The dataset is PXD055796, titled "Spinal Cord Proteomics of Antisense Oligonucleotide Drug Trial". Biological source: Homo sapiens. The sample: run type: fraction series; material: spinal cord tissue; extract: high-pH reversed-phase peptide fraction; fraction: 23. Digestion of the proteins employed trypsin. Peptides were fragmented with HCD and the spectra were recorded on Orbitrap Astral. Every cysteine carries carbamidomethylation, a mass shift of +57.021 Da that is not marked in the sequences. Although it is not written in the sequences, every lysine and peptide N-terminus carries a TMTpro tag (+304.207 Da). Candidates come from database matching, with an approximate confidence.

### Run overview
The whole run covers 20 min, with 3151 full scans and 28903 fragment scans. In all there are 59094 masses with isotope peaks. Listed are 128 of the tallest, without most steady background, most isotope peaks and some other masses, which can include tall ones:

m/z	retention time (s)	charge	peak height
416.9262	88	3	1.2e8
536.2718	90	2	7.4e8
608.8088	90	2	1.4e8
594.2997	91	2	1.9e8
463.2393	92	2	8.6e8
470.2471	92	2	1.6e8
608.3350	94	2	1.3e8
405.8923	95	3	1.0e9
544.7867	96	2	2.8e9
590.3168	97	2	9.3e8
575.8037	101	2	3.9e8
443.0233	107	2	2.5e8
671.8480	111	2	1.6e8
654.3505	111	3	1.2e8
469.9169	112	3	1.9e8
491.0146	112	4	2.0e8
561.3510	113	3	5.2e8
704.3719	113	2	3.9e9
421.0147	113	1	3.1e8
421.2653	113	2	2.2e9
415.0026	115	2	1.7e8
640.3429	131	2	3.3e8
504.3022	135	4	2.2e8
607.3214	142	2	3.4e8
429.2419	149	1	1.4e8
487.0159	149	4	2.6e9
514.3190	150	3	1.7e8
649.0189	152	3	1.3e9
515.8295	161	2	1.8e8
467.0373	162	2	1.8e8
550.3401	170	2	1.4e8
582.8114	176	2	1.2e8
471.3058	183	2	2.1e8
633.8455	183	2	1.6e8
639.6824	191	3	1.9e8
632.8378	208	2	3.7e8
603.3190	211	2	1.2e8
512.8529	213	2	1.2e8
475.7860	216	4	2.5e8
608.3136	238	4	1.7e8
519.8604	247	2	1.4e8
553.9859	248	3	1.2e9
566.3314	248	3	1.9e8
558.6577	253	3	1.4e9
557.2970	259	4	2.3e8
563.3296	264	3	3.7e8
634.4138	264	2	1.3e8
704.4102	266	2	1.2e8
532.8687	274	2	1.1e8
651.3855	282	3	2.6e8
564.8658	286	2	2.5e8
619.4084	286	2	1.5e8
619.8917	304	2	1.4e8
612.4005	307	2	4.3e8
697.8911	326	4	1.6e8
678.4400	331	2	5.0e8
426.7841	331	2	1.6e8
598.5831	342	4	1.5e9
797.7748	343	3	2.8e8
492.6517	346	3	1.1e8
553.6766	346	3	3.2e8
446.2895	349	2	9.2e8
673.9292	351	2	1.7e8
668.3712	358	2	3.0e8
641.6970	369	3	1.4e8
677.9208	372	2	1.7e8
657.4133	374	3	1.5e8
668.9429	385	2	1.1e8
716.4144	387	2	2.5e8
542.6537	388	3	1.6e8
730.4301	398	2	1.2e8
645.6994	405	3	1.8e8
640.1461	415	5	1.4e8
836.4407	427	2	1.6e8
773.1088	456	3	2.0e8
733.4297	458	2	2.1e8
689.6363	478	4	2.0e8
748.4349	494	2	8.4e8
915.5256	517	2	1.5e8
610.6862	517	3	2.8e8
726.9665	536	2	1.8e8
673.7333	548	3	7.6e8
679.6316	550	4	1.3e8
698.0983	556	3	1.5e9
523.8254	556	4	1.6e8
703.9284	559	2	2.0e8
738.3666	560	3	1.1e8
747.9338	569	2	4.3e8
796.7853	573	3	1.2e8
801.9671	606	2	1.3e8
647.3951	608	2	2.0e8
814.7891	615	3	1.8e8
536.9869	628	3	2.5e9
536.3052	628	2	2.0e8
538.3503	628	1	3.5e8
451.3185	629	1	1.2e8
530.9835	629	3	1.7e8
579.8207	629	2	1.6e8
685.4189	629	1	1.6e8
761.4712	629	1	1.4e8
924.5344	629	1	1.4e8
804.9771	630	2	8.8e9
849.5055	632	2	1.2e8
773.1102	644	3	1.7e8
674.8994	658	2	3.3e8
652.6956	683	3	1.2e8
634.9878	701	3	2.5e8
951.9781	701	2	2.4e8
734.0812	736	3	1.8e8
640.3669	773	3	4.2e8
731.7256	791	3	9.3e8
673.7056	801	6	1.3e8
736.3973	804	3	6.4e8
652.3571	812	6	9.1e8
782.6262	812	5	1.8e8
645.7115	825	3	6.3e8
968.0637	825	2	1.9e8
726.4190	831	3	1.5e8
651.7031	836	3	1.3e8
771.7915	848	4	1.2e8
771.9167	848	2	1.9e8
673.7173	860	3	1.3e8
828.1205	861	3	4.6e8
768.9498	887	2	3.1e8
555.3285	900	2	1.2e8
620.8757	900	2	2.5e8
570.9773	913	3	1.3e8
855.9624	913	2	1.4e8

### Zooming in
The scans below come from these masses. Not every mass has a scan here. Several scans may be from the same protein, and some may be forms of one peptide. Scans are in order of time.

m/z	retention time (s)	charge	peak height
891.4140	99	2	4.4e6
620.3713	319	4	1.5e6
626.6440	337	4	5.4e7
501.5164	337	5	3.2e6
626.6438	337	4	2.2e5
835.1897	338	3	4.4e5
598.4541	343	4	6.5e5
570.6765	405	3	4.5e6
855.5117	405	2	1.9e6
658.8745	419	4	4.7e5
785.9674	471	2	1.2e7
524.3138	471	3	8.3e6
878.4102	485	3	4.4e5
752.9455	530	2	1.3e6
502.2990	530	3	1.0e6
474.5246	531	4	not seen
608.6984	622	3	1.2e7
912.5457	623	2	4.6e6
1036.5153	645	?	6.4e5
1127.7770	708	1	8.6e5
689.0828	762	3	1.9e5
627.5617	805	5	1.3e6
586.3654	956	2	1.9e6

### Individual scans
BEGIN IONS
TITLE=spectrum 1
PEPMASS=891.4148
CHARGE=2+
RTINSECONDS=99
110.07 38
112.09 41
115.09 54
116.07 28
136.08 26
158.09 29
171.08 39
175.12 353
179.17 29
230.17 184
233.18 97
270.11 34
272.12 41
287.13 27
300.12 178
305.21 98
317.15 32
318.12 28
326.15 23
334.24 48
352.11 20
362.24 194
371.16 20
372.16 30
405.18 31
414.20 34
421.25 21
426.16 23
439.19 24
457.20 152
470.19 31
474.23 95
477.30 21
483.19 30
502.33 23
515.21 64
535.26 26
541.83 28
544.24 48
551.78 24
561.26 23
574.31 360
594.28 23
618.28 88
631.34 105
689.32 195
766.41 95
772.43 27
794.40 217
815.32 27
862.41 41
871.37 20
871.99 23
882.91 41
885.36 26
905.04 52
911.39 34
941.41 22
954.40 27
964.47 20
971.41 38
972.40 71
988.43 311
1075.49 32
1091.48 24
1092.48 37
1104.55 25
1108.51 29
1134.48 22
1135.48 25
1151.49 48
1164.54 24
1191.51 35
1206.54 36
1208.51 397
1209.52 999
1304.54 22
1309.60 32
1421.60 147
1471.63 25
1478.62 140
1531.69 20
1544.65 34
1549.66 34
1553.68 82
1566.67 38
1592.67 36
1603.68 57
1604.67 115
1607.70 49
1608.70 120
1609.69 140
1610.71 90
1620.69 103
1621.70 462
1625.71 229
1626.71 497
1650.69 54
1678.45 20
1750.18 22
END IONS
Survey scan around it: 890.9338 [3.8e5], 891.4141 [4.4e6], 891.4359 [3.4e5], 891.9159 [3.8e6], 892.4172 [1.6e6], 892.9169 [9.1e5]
Identified fragments:
y1: 175.12
y4: 474.23
y5: 561.26
y6: 618.28
y7: 689.32
y10: 988.43
y11: 1151.49
y12: 1208.51
b1: 362.24
b3: 574.31
b4: 631.34
b5: 794.40
b7: 964.47
b9: 1164.54
b14: 1607.70
y1-NH3: 158.09
y2-NH3: 287.13
y4-NH3: 457.20
y5-NH3: 544.24
y10-NH3: 971.41
y11-NH3: 1134.48
b8-H2O: 1075.49
a1: 334.24
a5: 766.41
parent-NH3^2+: 882.91
internal PDG: 270.11
internal P[Oxidation]GE: 300.12
internal P[Oxidation]GEA: 371.16
internal P[Oxidation]GEAGS: 515.21
imm R-NH3: 112.09
imm Y: 136.08
cleaved tag: 305.21
y11-NH3 M+1: 1135.48
Top hit: GPDGYP[Oxidation]GEAGSP[Oxidation]GER
Assignment confidence: 75%
Source protein: Collagen alpha-2(VI) chain (COL6A2, P12110), if the peptide is right

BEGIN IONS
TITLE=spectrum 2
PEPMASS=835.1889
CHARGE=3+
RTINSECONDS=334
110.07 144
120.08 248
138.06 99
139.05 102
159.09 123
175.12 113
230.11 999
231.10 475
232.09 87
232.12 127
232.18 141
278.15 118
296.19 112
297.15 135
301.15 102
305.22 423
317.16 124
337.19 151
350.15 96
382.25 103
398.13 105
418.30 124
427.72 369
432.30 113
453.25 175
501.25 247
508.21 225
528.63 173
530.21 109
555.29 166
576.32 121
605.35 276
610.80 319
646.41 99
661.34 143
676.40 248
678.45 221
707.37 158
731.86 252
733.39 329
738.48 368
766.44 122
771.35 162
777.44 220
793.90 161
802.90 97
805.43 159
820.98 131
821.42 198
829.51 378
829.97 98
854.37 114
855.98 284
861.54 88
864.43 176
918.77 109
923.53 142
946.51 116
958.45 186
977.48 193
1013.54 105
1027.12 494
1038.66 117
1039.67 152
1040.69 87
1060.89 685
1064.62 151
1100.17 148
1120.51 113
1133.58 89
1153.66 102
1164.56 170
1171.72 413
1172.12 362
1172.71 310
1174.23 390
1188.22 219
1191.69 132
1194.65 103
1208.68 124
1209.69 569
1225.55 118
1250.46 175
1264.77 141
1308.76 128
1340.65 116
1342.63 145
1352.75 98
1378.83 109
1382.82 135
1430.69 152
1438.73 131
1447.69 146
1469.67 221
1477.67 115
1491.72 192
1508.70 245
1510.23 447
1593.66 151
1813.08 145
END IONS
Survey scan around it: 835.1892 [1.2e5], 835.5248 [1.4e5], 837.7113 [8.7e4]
Identified fragments:
b1: 418.30
b5: 1209.69
b5^2+: 605.35
b6: 1308.76
b10^2+: 1027.12
b5-H2O: 1191.69
parent-NH3^3+: 829.51
Top hit: LKDDEVAQLKK
Assignment confidence: 75%
Source protein: L-lactate dehydrogenase B chain (LDHB, P07195), if the peptide is right

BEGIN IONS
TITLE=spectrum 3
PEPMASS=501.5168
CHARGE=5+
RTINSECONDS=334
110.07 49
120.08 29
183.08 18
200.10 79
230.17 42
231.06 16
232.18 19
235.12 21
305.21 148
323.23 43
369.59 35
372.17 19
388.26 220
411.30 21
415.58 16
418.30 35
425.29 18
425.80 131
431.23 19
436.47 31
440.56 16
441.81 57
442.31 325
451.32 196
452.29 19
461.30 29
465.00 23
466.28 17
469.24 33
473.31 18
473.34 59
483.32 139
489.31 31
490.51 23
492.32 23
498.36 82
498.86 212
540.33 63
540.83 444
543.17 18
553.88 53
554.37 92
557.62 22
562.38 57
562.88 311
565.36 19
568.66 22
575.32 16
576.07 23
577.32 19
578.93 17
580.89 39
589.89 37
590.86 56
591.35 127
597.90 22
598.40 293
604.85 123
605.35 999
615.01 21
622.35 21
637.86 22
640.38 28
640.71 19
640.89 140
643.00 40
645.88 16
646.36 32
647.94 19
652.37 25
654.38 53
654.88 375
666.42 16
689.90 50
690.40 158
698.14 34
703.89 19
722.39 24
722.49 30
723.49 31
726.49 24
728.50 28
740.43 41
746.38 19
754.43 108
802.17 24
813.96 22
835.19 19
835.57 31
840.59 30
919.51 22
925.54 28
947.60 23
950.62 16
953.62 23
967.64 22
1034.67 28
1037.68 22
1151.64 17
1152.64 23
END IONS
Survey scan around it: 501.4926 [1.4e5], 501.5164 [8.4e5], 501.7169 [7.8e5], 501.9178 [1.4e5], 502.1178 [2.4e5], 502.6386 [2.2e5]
Identified fragments:
y1: 451.32
y2^2+: 442.31
y3^2+: 498.86
y4^2+: 562.88
y5^2+: 598.40
y6^2+: 647.94
b1: 418.30
b2^2+: 425.80
b3^2+: 483.32
b4^2+: 540.83
b5^2+: 605.35
b6^2+: 654.88
b7^2+: 690.40
b8^2+: 754.43
y4-NH3^2+: 554.37
y5-NH3^2+: 589.89
b6-H2O^2+: 645.88
parent^3+: 835.19
internal AQ: 200.10
internal DD: 231.06
cleaved tag: 305.21
Top hit: LKDDEVAQLKK
Assignment confidence: 99%
Source protein: L-lactate dehydrogenase B chain (LDHB, P07195)

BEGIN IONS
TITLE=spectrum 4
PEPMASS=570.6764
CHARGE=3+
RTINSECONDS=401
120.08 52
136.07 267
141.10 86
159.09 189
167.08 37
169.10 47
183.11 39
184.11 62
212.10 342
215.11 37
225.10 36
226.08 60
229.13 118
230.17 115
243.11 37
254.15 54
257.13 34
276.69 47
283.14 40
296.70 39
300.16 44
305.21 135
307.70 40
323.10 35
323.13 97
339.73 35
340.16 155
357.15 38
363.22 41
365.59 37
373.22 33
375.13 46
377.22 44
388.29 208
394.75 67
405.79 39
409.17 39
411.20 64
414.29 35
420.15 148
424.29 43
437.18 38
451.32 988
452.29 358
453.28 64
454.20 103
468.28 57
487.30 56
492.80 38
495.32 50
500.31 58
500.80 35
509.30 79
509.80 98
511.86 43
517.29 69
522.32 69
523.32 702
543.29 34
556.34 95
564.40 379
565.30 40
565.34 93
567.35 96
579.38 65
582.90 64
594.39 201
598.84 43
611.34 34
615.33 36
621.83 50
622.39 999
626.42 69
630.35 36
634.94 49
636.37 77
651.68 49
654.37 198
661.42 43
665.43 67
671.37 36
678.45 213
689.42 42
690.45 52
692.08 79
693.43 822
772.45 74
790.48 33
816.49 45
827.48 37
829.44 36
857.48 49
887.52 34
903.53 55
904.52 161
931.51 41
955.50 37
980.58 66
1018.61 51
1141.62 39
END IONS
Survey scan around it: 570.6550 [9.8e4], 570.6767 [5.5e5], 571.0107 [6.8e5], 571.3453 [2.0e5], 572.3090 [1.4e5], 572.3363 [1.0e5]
Identified fragments:
y1: 451.32
y2: 564.40
y3: 678.45
y3^2+: 339.73
y6^2+: 509.30
b1: 452.29
b2: 523.32
b3: 622.39
b4: 693.43
b5: 790.48
b6: 904.52
y3-NH3: 661.42
y5-NH3: 903.53
a1: 424.29
a2: 495.32
a3: 594.39
a4: 665.43
internal AP-CO: 141.10
internal AP: 169.10
internal PN-CO: 184.11
internal PN: 212.10
internal NQ-CO: 215.11
internal NQ: 243.11
internal APN: 283.14
internal PNQ: 340.16
internal NQN: 357.15
internal PNQN: 454.20
imm F: 120.08
cleaved tag: 305.21
y6^2+ M+1: 509.80
Top hit: FAVAPNQNLK
Assignment confidence: 99%
Source protein: Collagen alpha-2(VI) chain (COL6A2, P12110)

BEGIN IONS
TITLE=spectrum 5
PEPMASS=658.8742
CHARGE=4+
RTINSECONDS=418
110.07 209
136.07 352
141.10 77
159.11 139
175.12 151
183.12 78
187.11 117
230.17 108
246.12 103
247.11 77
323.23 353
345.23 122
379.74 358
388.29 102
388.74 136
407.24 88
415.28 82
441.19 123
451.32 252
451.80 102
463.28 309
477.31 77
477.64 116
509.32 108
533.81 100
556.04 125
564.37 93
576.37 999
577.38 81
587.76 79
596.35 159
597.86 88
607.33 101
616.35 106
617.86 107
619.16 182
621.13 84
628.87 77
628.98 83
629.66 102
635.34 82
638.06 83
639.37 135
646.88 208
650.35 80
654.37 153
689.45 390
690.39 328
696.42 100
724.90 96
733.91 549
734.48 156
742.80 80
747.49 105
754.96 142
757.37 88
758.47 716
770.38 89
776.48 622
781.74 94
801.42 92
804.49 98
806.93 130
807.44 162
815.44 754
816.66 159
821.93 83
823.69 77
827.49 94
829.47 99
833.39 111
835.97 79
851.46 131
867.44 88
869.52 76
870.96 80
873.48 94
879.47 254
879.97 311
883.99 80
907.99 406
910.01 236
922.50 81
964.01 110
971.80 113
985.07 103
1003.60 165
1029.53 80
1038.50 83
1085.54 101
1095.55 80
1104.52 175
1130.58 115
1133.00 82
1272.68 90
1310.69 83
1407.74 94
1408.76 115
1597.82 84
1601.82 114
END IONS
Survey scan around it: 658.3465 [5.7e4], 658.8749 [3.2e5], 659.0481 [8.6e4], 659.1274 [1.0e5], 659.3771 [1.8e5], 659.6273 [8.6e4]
Identified fragments:
y1: 451.32
y5^2+: 451.80
y6^2+: 509.32
y8^2+: 596.35
y9^2+: 646.88
y10^2+: 690.39
y11^2+: 733.91
y12^2+: 815.44
y13^2+: 879.47
b2: 463.28
b3: 576.37
b4: 689.45
b5: 776.48
b7: 1003.60
y11-H2O^2+: 724.90
y12-NH3^2+: 806.93
y13-NH3^2+: 870.96
y15-NH3^2+: 964.01
b5-H2O: 758.47
parent-H2O^4+: 654.37
internal SV-CO: 159.11
internal SV: 187.11
imm Y: 136.07
y13^2+ M+1: 879.97
Top hit: SALLSVQYSSTSSDRPVVK
Assignment confidence: 99%
Source protein: Hepatic and glial cell adhesion molecule (HEPACAM, Q14CZ8)

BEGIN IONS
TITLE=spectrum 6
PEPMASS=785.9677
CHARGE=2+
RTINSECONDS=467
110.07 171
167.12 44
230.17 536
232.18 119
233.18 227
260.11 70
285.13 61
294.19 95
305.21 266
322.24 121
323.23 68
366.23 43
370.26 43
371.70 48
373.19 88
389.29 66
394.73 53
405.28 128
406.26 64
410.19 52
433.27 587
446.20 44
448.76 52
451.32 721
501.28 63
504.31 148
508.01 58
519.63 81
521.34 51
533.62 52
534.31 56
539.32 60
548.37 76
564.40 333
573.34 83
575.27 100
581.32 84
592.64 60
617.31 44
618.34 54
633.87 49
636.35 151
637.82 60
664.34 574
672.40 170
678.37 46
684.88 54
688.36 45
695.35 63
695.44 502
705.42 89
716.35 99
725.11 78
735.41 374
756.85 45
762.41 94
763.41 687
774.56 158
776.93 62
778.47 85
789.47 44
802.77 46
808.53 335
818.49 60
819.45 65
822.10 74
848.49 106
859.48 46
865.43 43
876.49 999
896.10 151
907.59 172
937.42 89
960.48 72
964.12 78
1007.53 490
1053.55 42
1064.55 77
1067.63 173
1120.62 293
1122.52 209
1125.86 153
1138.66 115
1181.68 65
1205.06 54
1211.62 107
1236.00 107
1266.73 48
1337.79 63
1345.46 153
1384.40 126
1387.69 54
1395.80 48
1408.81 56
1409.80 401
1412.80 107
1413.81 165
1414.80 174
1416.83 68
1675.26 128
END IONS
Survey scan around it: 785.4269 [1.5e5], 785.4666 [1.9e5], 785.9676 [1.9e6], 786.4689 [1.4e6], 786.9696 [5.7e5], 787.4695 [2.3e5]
Identified fragments:
y1: 451.32
y2: 564.40
y3: 695.44
y4: 808.53
y5: 907.59
y6: 1067.63
y7: 1138.66
b1: 433.27
b2: 504.31
b3: 664.34
b4: 763.41
b5: 876.49
b6: 1007.53
b7: 1120.62
a1: 405.28
a3: 636.35
a4: 735.41
a5: 848.49
internal CV: 260.11
internal CVL: 373.19
cleaved tag: 305.21
Top hit: QACVLMIK
Assignment confidence: 99%
Source protein: Myosin-9 (MYH9, P35579)

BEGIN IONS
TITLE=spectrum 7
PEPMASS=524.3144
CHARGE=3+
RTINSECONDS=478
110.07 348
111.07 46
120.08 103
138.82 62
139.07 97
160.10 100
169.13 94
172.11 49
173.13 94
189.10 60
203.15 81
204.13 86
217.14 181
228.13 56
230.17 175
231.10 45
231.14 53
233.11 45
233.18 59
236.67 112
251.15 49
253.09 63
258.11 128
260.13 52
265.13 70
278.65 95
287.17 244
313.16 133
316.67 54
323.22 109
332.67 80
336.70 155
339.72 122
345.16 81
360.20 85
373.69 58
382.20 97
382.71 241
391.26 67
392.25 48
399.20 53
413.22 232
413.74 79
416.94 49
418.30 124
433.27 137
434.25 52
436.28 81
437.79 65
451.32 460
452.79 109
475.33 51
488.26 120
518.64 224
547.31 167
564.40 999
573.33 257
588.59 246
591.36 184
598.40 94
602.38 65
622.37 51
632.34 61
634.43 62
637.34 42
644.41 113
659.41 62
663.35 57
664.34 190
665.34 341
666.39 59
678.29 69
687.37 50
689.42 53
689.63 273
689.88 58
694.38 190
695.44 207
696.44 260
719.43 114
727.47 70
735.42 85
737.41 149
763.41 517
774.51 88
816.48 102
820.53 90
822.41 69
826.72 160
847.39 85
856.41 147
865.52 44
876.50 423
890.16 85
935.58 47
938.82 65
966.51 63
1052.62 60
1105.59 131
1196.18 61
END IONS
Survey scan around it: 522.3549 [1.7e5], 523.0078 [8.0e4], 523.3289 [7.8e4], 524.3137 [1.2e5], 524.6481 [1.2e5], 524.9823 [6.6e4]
The same neutral mass as scan 6, at another charge and at about the same time. The peaks in common include that scan's b1, b3, b4, b5, y1, y2 and y3.
Identified fragments:
y1: 451.32
y2: 564.40
y3: 695.44
b1: 433.27
b3: 664.34
b4: 763.41
b5: 876.50
a4: 735.42
parent-NH3^3+: 518.64
Top hit: QACVLMIK
Assignment confidence: 99%
Source protein: Myosin-9 (MYH9, P35579)

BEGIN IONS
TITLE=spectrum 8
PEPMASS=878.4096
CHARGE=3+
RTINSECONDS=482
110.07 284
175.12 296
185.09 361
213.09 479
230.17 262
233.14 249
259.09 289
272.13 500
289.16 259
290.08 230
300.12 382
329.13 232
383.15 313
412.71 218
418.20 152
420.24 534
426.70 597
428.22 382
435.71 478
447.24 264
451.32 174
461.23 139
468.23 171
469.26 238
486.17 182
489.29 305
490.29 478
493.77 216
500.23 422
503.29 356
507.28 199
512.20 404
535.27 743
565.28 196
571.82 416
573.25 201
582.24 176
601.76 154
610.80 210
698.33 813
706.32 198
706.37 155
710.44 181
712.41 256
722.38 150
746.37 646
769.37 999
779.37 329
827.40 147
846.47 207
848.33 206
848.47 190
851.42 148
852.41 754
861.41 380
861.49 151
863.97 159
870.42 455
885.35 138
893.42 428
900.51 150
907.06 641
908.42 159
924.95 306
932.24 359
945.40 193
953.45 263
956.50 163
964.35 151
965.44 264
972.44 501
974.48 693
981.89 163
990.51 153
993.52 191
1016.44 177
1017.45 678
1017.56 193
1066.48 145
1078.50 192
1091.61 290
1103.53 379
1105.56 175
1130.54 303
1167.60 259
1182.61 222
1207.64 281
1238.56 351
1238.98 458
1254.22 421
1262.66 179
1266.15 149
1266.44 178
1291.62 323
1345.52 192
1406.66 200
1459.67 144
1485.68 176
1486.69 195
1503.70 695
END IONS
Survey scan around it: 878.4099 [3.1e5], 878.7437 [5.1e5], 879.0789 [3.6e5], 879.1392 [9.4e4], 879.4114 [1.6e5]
Identified fragments:
y1: 175.12
y2: 289.16
y4: 503.29
y6: 746.37
y7: 861.41
y8: 974.48
y9: 1103.53
y11: 1291.62
y12: 1406.66
y13: 1503.70
b1: 420.24
b2: 535.27
b3: 698.33
b4: 769.37
b5: 870.42
b6: 1017.45
b7: 1130.54
y2-NH3: 272.13
y13-H2O: 1485.68
y13-NH3: 1486.69
b5-H2O: 852.41
b6-CH4SO: 953.45
a2: 507.28
internal PDS: 300.12
Top hit: N[Deamidated]DYATM[Oxidation]LPDSTEIDQDTINR
Assignment confidence: 99%
Source protein: Collagen alpha-2(VI) chain (COL6A2, P12110)

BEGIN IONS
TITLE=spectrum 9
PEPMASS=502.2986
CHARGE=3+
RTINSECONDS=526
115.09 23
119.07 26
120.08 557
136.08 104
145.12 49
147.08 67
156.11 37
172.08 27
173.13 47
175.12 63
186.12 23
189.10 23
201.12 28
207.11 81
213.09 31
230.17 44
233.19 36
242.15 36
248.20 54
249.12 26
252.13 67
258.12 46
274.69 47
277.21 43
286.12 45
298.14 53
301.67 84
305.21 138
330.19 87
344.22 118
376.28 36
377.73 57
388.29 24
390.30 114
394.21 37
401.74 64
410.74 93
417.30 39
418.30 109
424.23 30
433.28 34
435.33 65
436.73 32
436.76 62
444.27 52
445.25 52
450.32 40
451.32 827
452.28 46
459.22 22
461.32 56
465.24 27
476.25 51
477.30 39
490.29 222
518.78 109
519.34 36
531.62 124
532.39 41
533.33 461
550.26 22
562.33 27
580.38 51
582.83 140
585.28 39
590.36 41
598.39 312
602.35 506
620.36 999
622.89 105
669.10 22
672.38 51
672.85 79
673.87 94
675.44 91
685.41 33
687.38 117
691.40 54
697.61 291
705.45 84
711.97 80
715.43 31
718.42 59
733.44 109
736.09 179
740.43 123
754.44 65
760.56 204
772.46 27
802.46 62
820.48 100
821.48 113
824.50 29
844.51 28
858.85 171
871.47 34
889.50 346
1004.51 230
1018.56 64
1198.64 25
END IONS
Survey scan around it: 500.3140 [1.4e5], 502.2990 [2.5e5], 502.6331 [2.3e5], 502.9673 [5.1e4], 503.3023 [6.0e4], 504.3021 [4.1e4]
Identified fragments:
y1: 451.32
y2: 598.39
y3: 685.41
y4: 772.46
b1: 418.30
b2: 533.33
b3: 620.36
b4: 733.44
b5: 820.48
y2-H2O: 580.38
y4-H2O: 754.44
y4-H2O^2+: 377.73
b3-H2O: 602.35
b4-H2O: 715.43
b5-H2O: 802.46
b6-H2O: 889.50
a1: 390.30
a4: 705.45
internal SL: 201.12
imm F: 120.08
cleaved tag: 305.21
Top hit: IDSLSSFK
Assignment confidence: 99%
Source protein: Collagen alpha-2(VI) chain (COL6A2, P12110)

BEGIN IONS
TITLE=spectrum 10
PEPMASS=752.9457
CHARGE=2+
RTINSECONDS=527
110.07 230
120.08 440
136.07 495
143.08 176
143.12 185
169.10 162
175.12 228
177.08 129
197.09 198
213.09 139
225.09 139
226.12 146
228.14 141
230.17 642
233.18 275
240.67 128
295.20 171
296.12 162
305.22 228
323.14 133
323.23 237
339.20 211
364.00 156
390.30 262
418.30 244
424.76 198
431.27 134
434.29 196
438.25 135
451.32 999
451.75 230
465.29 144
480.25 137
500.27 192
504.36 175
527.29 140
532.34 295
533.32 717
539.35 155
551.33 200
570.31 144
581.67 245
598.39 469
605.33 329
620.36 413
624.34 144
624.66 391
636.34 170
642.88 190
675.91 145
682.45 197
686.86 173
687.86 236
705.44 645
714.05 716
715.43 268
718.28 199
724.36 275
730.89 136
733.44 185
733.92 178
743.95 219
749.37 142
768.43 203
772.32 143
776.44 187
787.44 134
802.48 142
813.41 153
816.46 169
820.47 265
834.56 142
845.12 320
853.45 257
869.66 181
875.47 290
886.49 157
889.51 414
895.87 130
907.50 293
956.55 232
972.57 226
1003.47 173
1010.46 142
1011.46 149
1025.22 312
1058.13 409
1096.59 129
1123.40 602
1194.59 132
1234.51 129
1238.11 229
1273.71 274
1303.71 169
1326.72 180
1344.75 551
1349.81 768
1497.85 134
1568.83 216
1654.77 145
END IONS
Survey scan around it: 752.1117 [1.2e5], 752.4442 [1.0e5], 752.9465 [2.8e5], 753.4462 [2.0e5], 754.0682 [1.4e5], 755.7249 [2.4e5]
Same neutral mass as scan 9, at another charge and at about the same time. The peaks in common include that scan's b1, b2, b3, b4, b5, y1 and y2.
Identified fragments:
y1: 451.32
y2: 598.39
y6: 972.57
b1: 418.30
b2: 533.32
b3: 620.36
b4: 733.44
b5: 820.47
b6: 907.50
y1-NH3: 434.29
b4-H2O: 715.43
b5-H2O: 802.48
b6-H2O: 889.51
parent-H2O^2+: 743.95
imm F: 120.08
Top hit: IDSLSSFK
Assignment confidence: 99%
Source protein: Collagen alpha-2(VI) chain (COL6A2, P12110)

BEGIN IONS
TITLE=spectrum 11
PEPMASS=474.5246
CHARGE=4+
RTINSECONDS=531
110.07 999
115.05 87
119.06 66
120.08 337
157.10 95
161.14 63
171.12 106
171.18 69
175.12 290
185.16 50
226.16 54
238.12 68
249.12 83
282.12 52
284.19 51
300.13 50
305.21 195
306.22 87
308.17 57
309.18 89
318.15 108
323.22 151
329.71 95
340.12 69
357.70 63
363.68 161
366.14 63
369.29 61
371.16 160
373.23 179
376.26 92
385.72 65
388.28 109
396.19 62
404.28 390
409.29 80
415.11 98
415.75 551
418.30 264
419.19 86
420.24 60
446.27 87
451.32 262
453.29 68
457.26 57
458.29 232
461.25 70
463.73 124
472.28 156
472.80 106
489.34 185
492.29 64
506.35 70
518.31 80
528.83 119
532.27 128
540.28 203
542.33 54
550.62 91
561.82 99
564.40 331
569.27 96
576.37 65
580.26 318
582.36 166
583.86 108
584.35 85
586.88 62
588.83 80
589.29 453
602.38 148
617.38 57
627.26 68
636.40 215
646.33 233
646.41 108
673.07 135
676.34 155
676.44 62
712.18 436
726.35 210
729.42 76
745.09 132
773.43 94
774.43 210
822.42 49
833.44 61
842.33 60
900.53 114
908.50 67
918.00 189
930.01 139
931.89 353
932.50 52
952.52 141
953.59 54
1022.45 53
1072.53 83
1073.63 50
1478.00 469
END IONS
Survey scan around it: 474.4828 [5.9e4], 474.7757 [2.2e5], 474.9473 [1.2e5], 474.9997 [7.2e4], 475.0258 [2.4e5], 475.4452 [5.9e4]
Identified fragments:
y1: 175.12
y3: 419.19
y4: 532.27
y5: 589.29
y6: 726.35
y6^2+: 363.68
y8: 952.52
y10^2+: 561.82
b1: 418.30
b2: 489.34
b3: 636.40
b5^2+: 415.75
b6^2+: 472.28
b7^2+: 528.83
y7-NH3: 822.42
b8-H2O^2+: 576.37
internal GIL: 284.19
internal HGI: 308.17
imm H: 110.07
imm F: 120.08
cleaved tag: 305.21
Top hit: LAFHGILLHGLEDR
Assignment confidence: 99%
Source protein: Selenocysteine-specific elongation factor (EEFSEC, P57772)

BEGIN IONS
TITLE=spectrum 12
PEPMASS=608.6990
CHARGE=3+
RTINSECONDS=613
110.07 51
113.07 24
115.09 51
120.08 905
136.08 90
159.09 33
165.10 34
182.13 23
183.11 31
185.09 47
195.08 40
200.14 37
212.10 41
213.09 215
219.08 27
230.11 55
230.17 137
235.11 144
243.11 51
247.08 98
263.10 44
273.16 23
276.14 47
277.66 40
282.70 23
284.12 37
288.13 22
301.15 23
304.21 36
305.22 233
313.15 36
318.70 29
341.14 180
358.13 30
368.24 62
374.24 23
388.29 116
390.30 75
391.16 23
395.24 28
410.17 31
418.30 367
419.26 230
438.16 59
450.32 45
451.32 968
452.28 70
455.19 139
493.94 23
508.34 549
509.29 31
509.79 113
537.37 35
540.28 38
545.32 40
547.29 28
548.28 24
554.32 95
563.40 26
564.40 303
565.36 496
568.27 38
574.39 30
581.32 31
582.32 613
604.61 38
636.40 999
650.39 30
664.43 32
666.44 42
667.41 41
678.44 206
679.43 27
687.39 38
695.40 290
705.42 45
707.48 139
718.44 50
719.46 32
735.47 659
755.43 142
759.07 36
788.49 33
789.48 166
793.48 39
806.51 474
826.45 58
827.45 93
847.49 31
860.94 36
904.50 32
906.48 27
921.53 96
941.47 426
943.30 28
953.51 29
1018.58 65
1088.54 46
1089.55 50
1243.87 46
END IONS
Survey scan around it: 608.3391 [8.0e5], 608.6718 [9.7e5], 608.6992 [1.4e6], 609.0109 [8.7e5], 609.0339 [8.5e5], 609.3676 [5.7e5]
Identified fragments:
y1: 451.32
y2: 564.40
y2^2+: 282.70
y3: 678.44
y5: 921.53
y6: 1018.58
y6^2+: 509.79
y7^2+: 545.32
b1: 418.30
b2: 565.36
b3: 636.40
b4: 735.47
b5: 806.51
y4-H2O: 789.48
y5-NH3: 904.50
b5-H2O: 788.49
a1: 390.30
a2: 537.37
a4: 707.48
internal PN: 212.10
internal PNQ[Deamidated]: 341.14
internal NQ[Deamidated]N: 358.13
internal PNQ[Deamidated]N: 455.19
internal PNQ[Deamidated]NL: 568.27
imm F: 120.08
cleaved tag: 305.22
Top hit: LFAVAPNQ[Deamidated]NLK
Assignment confidence: 50%
Not ruled out: LFAVAPN[Deamidated]QNLK (40%); LFAVAPNQN[Deamidated]LK (10%)
These differ only in where the modification sits.
Source protein: Collagen alpha-2(VI) chain (COL6A2, P12110)

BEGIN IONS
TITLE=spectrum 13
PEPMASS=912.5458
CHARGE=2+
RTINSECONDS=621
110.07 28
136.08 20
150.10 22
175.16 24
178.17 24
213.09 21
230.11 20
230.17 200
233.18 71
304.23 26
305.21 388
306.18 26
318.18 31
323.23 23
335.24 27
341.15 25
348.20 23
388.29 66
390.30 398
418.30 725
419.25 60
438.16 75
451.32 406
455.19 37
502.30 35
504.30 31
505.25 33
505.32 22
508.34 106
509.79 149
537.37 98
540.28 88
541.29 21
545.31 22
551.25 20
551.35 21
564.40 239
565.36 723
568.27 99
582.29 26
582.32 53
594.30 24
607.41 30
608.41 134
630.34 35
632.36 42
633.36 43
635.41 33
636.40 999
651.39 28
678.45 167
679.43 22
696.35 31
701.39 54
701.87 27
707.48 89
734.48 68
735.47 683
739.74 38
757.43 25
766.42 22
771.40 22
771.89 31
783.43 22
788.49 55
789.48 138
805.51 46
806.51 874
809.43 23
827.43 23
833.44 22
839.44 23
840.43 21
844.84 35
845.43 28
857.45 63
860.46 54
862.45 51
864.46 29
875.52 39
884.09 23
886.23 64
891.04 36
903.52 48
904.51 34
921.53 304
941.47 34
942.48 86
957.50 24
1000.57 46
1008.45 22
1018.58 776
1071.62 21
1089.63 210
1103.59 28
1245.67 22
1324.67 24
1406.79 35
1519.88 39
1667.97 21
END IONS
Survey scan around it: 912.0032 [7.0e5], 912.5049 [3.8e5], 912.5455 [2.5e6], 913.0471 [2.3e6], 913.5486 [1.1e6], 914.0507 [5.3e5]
Compared with scan 4, the neutral mass is about 114.07 Da heavier. Recurring here: scan 4's y1, y2 and y3. Moved by the same mass: scan 4's b6 to 1018.58 (b7 here).
Identified fragments:
y1: 451.32
y2: 564.40
y3: 678.45
y5: 921.53
y6^2+: 509.79
y7: 1089.63
y7^2+: 545.31
y10: 1406.79
b1: 418.30
b2: 565.36
b3: 636.40
b4: 735.47
b5: 806.51
b7: 1018.58
y4-NH3: 789.48
y5-NH3: 904.51
b5-H2O: 788.49
b7-H2O: 1000.57
a1: 390.30
a2: 537.37
a3: 608.41
a4: 707.48
internal FAV: 318.18
internal PN[Deamidated]Q: 341.15
internal PN[Deamidated]QN: 455.19
internal PN[Deamidated]QNL: 568.27
cleaved tag: 305.21
Top hit: LFAVAPN[Deamidated]QNLK
Assignment confidence: 70%
Not ruled out: LFAVAPNQ[Deamidated]NLK (25%)
These differ only in where the modification sits.
Source protein: Collagen alpha-2(VI) chain (COL6A2, P12110)

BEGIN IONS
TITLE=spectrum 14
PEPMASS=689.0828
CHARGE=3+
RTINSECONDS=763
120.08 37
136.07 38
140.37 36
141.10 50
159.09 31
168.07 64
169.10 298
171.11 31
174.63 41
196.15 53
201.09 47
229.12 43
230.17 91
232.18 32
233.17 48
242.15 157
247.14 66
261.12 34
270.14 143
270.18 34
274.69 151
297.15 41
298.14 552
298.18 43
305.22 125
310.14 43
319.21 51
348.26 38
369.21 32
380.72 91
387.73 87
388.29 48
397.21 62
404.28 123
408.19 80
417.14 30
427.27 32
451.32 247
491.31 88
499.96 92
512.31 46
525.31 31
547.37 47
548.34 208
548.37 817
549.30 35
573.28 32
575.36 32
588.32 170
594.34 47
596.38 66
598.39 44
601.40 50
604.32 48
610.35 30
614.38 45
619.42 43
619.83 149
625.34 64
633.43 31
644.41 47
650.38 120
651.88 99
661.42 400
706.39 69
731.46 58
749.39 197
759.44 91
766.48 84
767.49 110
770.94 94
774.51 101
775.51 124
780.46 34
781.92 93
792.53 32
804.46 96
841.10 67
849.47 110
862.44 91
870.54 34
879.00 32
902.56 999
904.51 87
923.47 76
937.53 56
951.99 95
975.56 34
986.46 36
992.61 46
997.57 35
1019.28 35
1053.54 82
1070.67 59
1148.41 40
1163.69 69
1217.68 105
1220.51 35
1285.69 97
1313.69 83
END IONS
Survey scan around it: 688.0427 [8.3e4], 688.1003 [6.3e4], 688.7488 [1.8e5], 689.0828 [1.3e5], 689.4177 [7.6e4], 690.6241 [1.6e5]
Identified fragments:
y1: 451.32
y2: 548.37
y2^2+: 274.69
y3: 619.42
y4: 766.48
y12^3+: 525.31
b1: 404.28
b2: 491.31
b3: 548.34
b4: 661.42
b5: 774.51
b6: 902.56
b8: 1070.67
y3-H2O: 601.40
a4: 633.43
internal QPA: 297.15
internal PAE: 298.14
internal PAEV: 397.21
imm F: 120.08
Top hit: VSGLIQPAEVFAPK picked at isotope +1
Assignment confidence: 99%
Source protein: Myotubularin-related protein 13 (SBF2, Q86WG5)

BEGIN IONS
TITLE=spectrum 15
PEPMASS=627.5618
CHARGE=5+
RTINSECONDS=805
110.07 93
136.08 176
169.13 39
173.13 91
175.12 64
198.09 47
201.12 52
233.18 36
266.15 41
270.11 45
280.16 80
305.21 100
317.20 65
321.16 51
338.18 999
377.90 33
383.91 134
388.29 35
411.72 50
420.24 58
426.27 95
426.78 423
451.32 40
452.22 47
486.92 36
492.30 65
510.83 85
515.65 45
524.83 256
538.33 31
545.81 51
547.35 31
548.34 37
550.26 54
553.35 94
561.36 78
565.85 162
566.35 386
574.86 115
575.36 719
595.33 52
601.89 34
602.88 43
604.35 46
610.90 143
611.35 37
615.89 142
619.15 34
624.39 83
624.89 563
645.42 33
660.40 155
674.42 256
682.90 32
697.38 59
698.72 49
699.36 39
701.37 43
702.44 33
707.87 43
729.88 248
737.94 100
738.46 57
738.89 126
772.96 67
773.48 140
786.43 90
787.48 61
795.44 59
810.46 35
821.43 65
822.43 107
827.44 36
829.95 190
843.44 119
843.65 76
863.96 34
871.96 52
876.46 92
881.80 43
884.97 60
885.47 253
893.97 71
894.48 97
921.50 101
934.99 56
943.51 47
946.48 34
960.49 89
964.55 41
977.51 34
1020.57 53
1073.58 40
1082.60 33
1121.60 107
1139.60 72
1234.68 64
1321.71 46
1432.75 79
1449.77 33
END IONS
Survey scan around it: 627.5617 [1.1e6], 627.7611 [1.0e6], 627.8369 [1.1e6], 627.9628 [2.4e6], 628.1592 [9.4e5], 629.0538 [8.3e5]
Identified fragments:
y1: 175.12
y2: 338.18
y4: 550.26
y8: 977.51
y9^2+: 545.81
y10^2+: 595.33
y13^2+: 738.89
y14^2+: 795.44
y15^2+: 829.95
y16^2+: 893.97
y17^2+: 943.51
b1: 420.24
b2^2+: 426.78
b4^2+: 524.83
b5^2+: 575.36
b6^2+: 624.89
b7^2+: 674.42
b8^2+: 738.46
b9^2+: 772.96
y2-NH3: 321.16
y8-NH3: 960.49
y9-NH3: 1073.58
y12-H2O^2+: 701.37
y13-H2O^2+: 729.88
y14-H2O^2+: 786.43
y15-NH3^2+: 821.43
y16-H2O^2+: 884.97
y16-NH3^2+: 885.47
y17-NH3^2+: 934.99
b5-H2O^2+: 566.35
b6-H2O^2+: 615.89
b13-NH3^2+: 964.55
internal VT-CO: 173.13
internal QS[Dehydrated]: 198.09
internal VT: 201.12
imm Y: 136.08
cleaved tag: 305.21
y16^2+ M+1: 894.48
Top hit: DKPVTVVQS[Dehydrated]IGTEVIGTLRPDYR
Assignment confidence: 35%
Not ruled out: DKPVTVVQSIGT[Dehydrated]EVIGTLRPDYR (35%); DKPVTVVQSIGTE[Dehydrated]VIGTLRPDYR (15%)
These differ only in where the modification sits.
Source protein: Hepatic and glial cell adhesion molecule (HEPACAM, Q14CZ8)

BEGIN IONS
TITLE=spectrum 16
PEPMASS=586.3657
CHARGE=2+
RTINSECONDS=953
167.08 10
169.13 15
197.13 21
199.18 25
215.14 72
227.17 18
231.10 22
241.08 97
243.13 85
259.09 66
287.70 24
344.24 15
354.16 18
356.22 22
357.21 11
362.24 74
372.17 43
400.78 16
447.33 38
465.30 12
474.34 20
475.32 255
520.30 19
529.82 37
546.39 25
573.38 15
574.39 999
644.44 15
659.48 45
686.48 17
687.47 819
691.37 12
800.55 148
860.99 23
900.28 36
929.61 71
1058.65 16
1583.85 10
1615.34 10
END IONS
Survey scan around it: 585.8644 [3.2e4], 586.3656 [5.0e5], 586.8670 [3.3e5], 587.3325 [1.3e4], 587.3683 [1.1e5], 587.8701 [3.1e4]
Identified fragments: -
Top hit: no peptide assigned

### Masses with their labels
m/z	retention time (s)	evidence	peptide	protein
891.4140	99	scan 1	GPDGYP[Oxidation]GEAGSP[Oxidation]GER (uncertain)	COL6A2, if the peptide is right
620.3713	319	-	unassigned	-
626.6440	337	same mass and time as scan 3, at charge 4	LKDDEVAQLKK	LDHB
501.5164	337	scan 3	LKDDEVAQLKK	LDHB
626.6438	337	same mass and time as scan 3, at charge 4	LKDDEVAQLKK	LDHB
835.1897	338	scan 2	LKDDEVAQLKK (uncertain)	LDHB, if the peptide is right
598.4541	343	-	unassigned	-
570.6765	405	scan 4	FAVAPNQNLK	COL6A2
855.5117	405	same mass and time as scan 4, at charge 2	FAVAPNQNLK	COL6A2
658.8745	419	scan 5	SALLSVQYSSTSSDRPVVK	HEPACAM
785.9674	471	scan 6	QACVLMIK	MYH9
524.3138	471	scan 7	QACVLMIK	MYH9
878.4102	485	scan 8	N[Deamidated]DYATM[Oxidation]LPDSTEIDQDTINR	COL6A2
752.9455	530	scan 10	IDSLSSFK	COL6A2
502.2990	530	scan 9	IDSLSSFK	COL6A2
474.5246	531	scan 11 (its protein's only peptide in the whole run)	LAFHGILLHGLEDR	EEFSEC (rests on one peptide)
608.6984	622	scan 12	LFAVAPNQ[Deamidated]NLK (site uncertain)	COL6A2
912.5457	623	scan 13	LFAVAPN[Deamidated]QNLK (site uncertain)	COL6A2
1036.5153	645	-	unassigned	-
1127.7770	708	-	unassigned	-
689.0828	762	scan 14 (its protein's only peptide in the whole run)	VSGLIQPAEVFAPK picked at isotope +1	SBF2 (rests on one peptide)
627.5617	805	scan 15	DKPVTVVQS[Dehydrated]IGTEVIGTLRPDYR (site uncertain)	HEPACAM
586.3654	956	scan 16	unassigned	-

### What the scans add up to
- Scans 4, 8, 9, 10, 12 and 13: 4 peptides of Collagen alpha-2(VI) chain (COL6A2, P12110). These scans cover residues 187-197, 214-233 and 681-688 of its 1019 residues. Scan 1 may belong here too.
- Scans 5 and 15: 2 peptides of Hepatic and glial cell adhesion molecule (HEPACAM, Q14CZ8). These scans cover residues 50-68 and 74-96 of its 416 residues.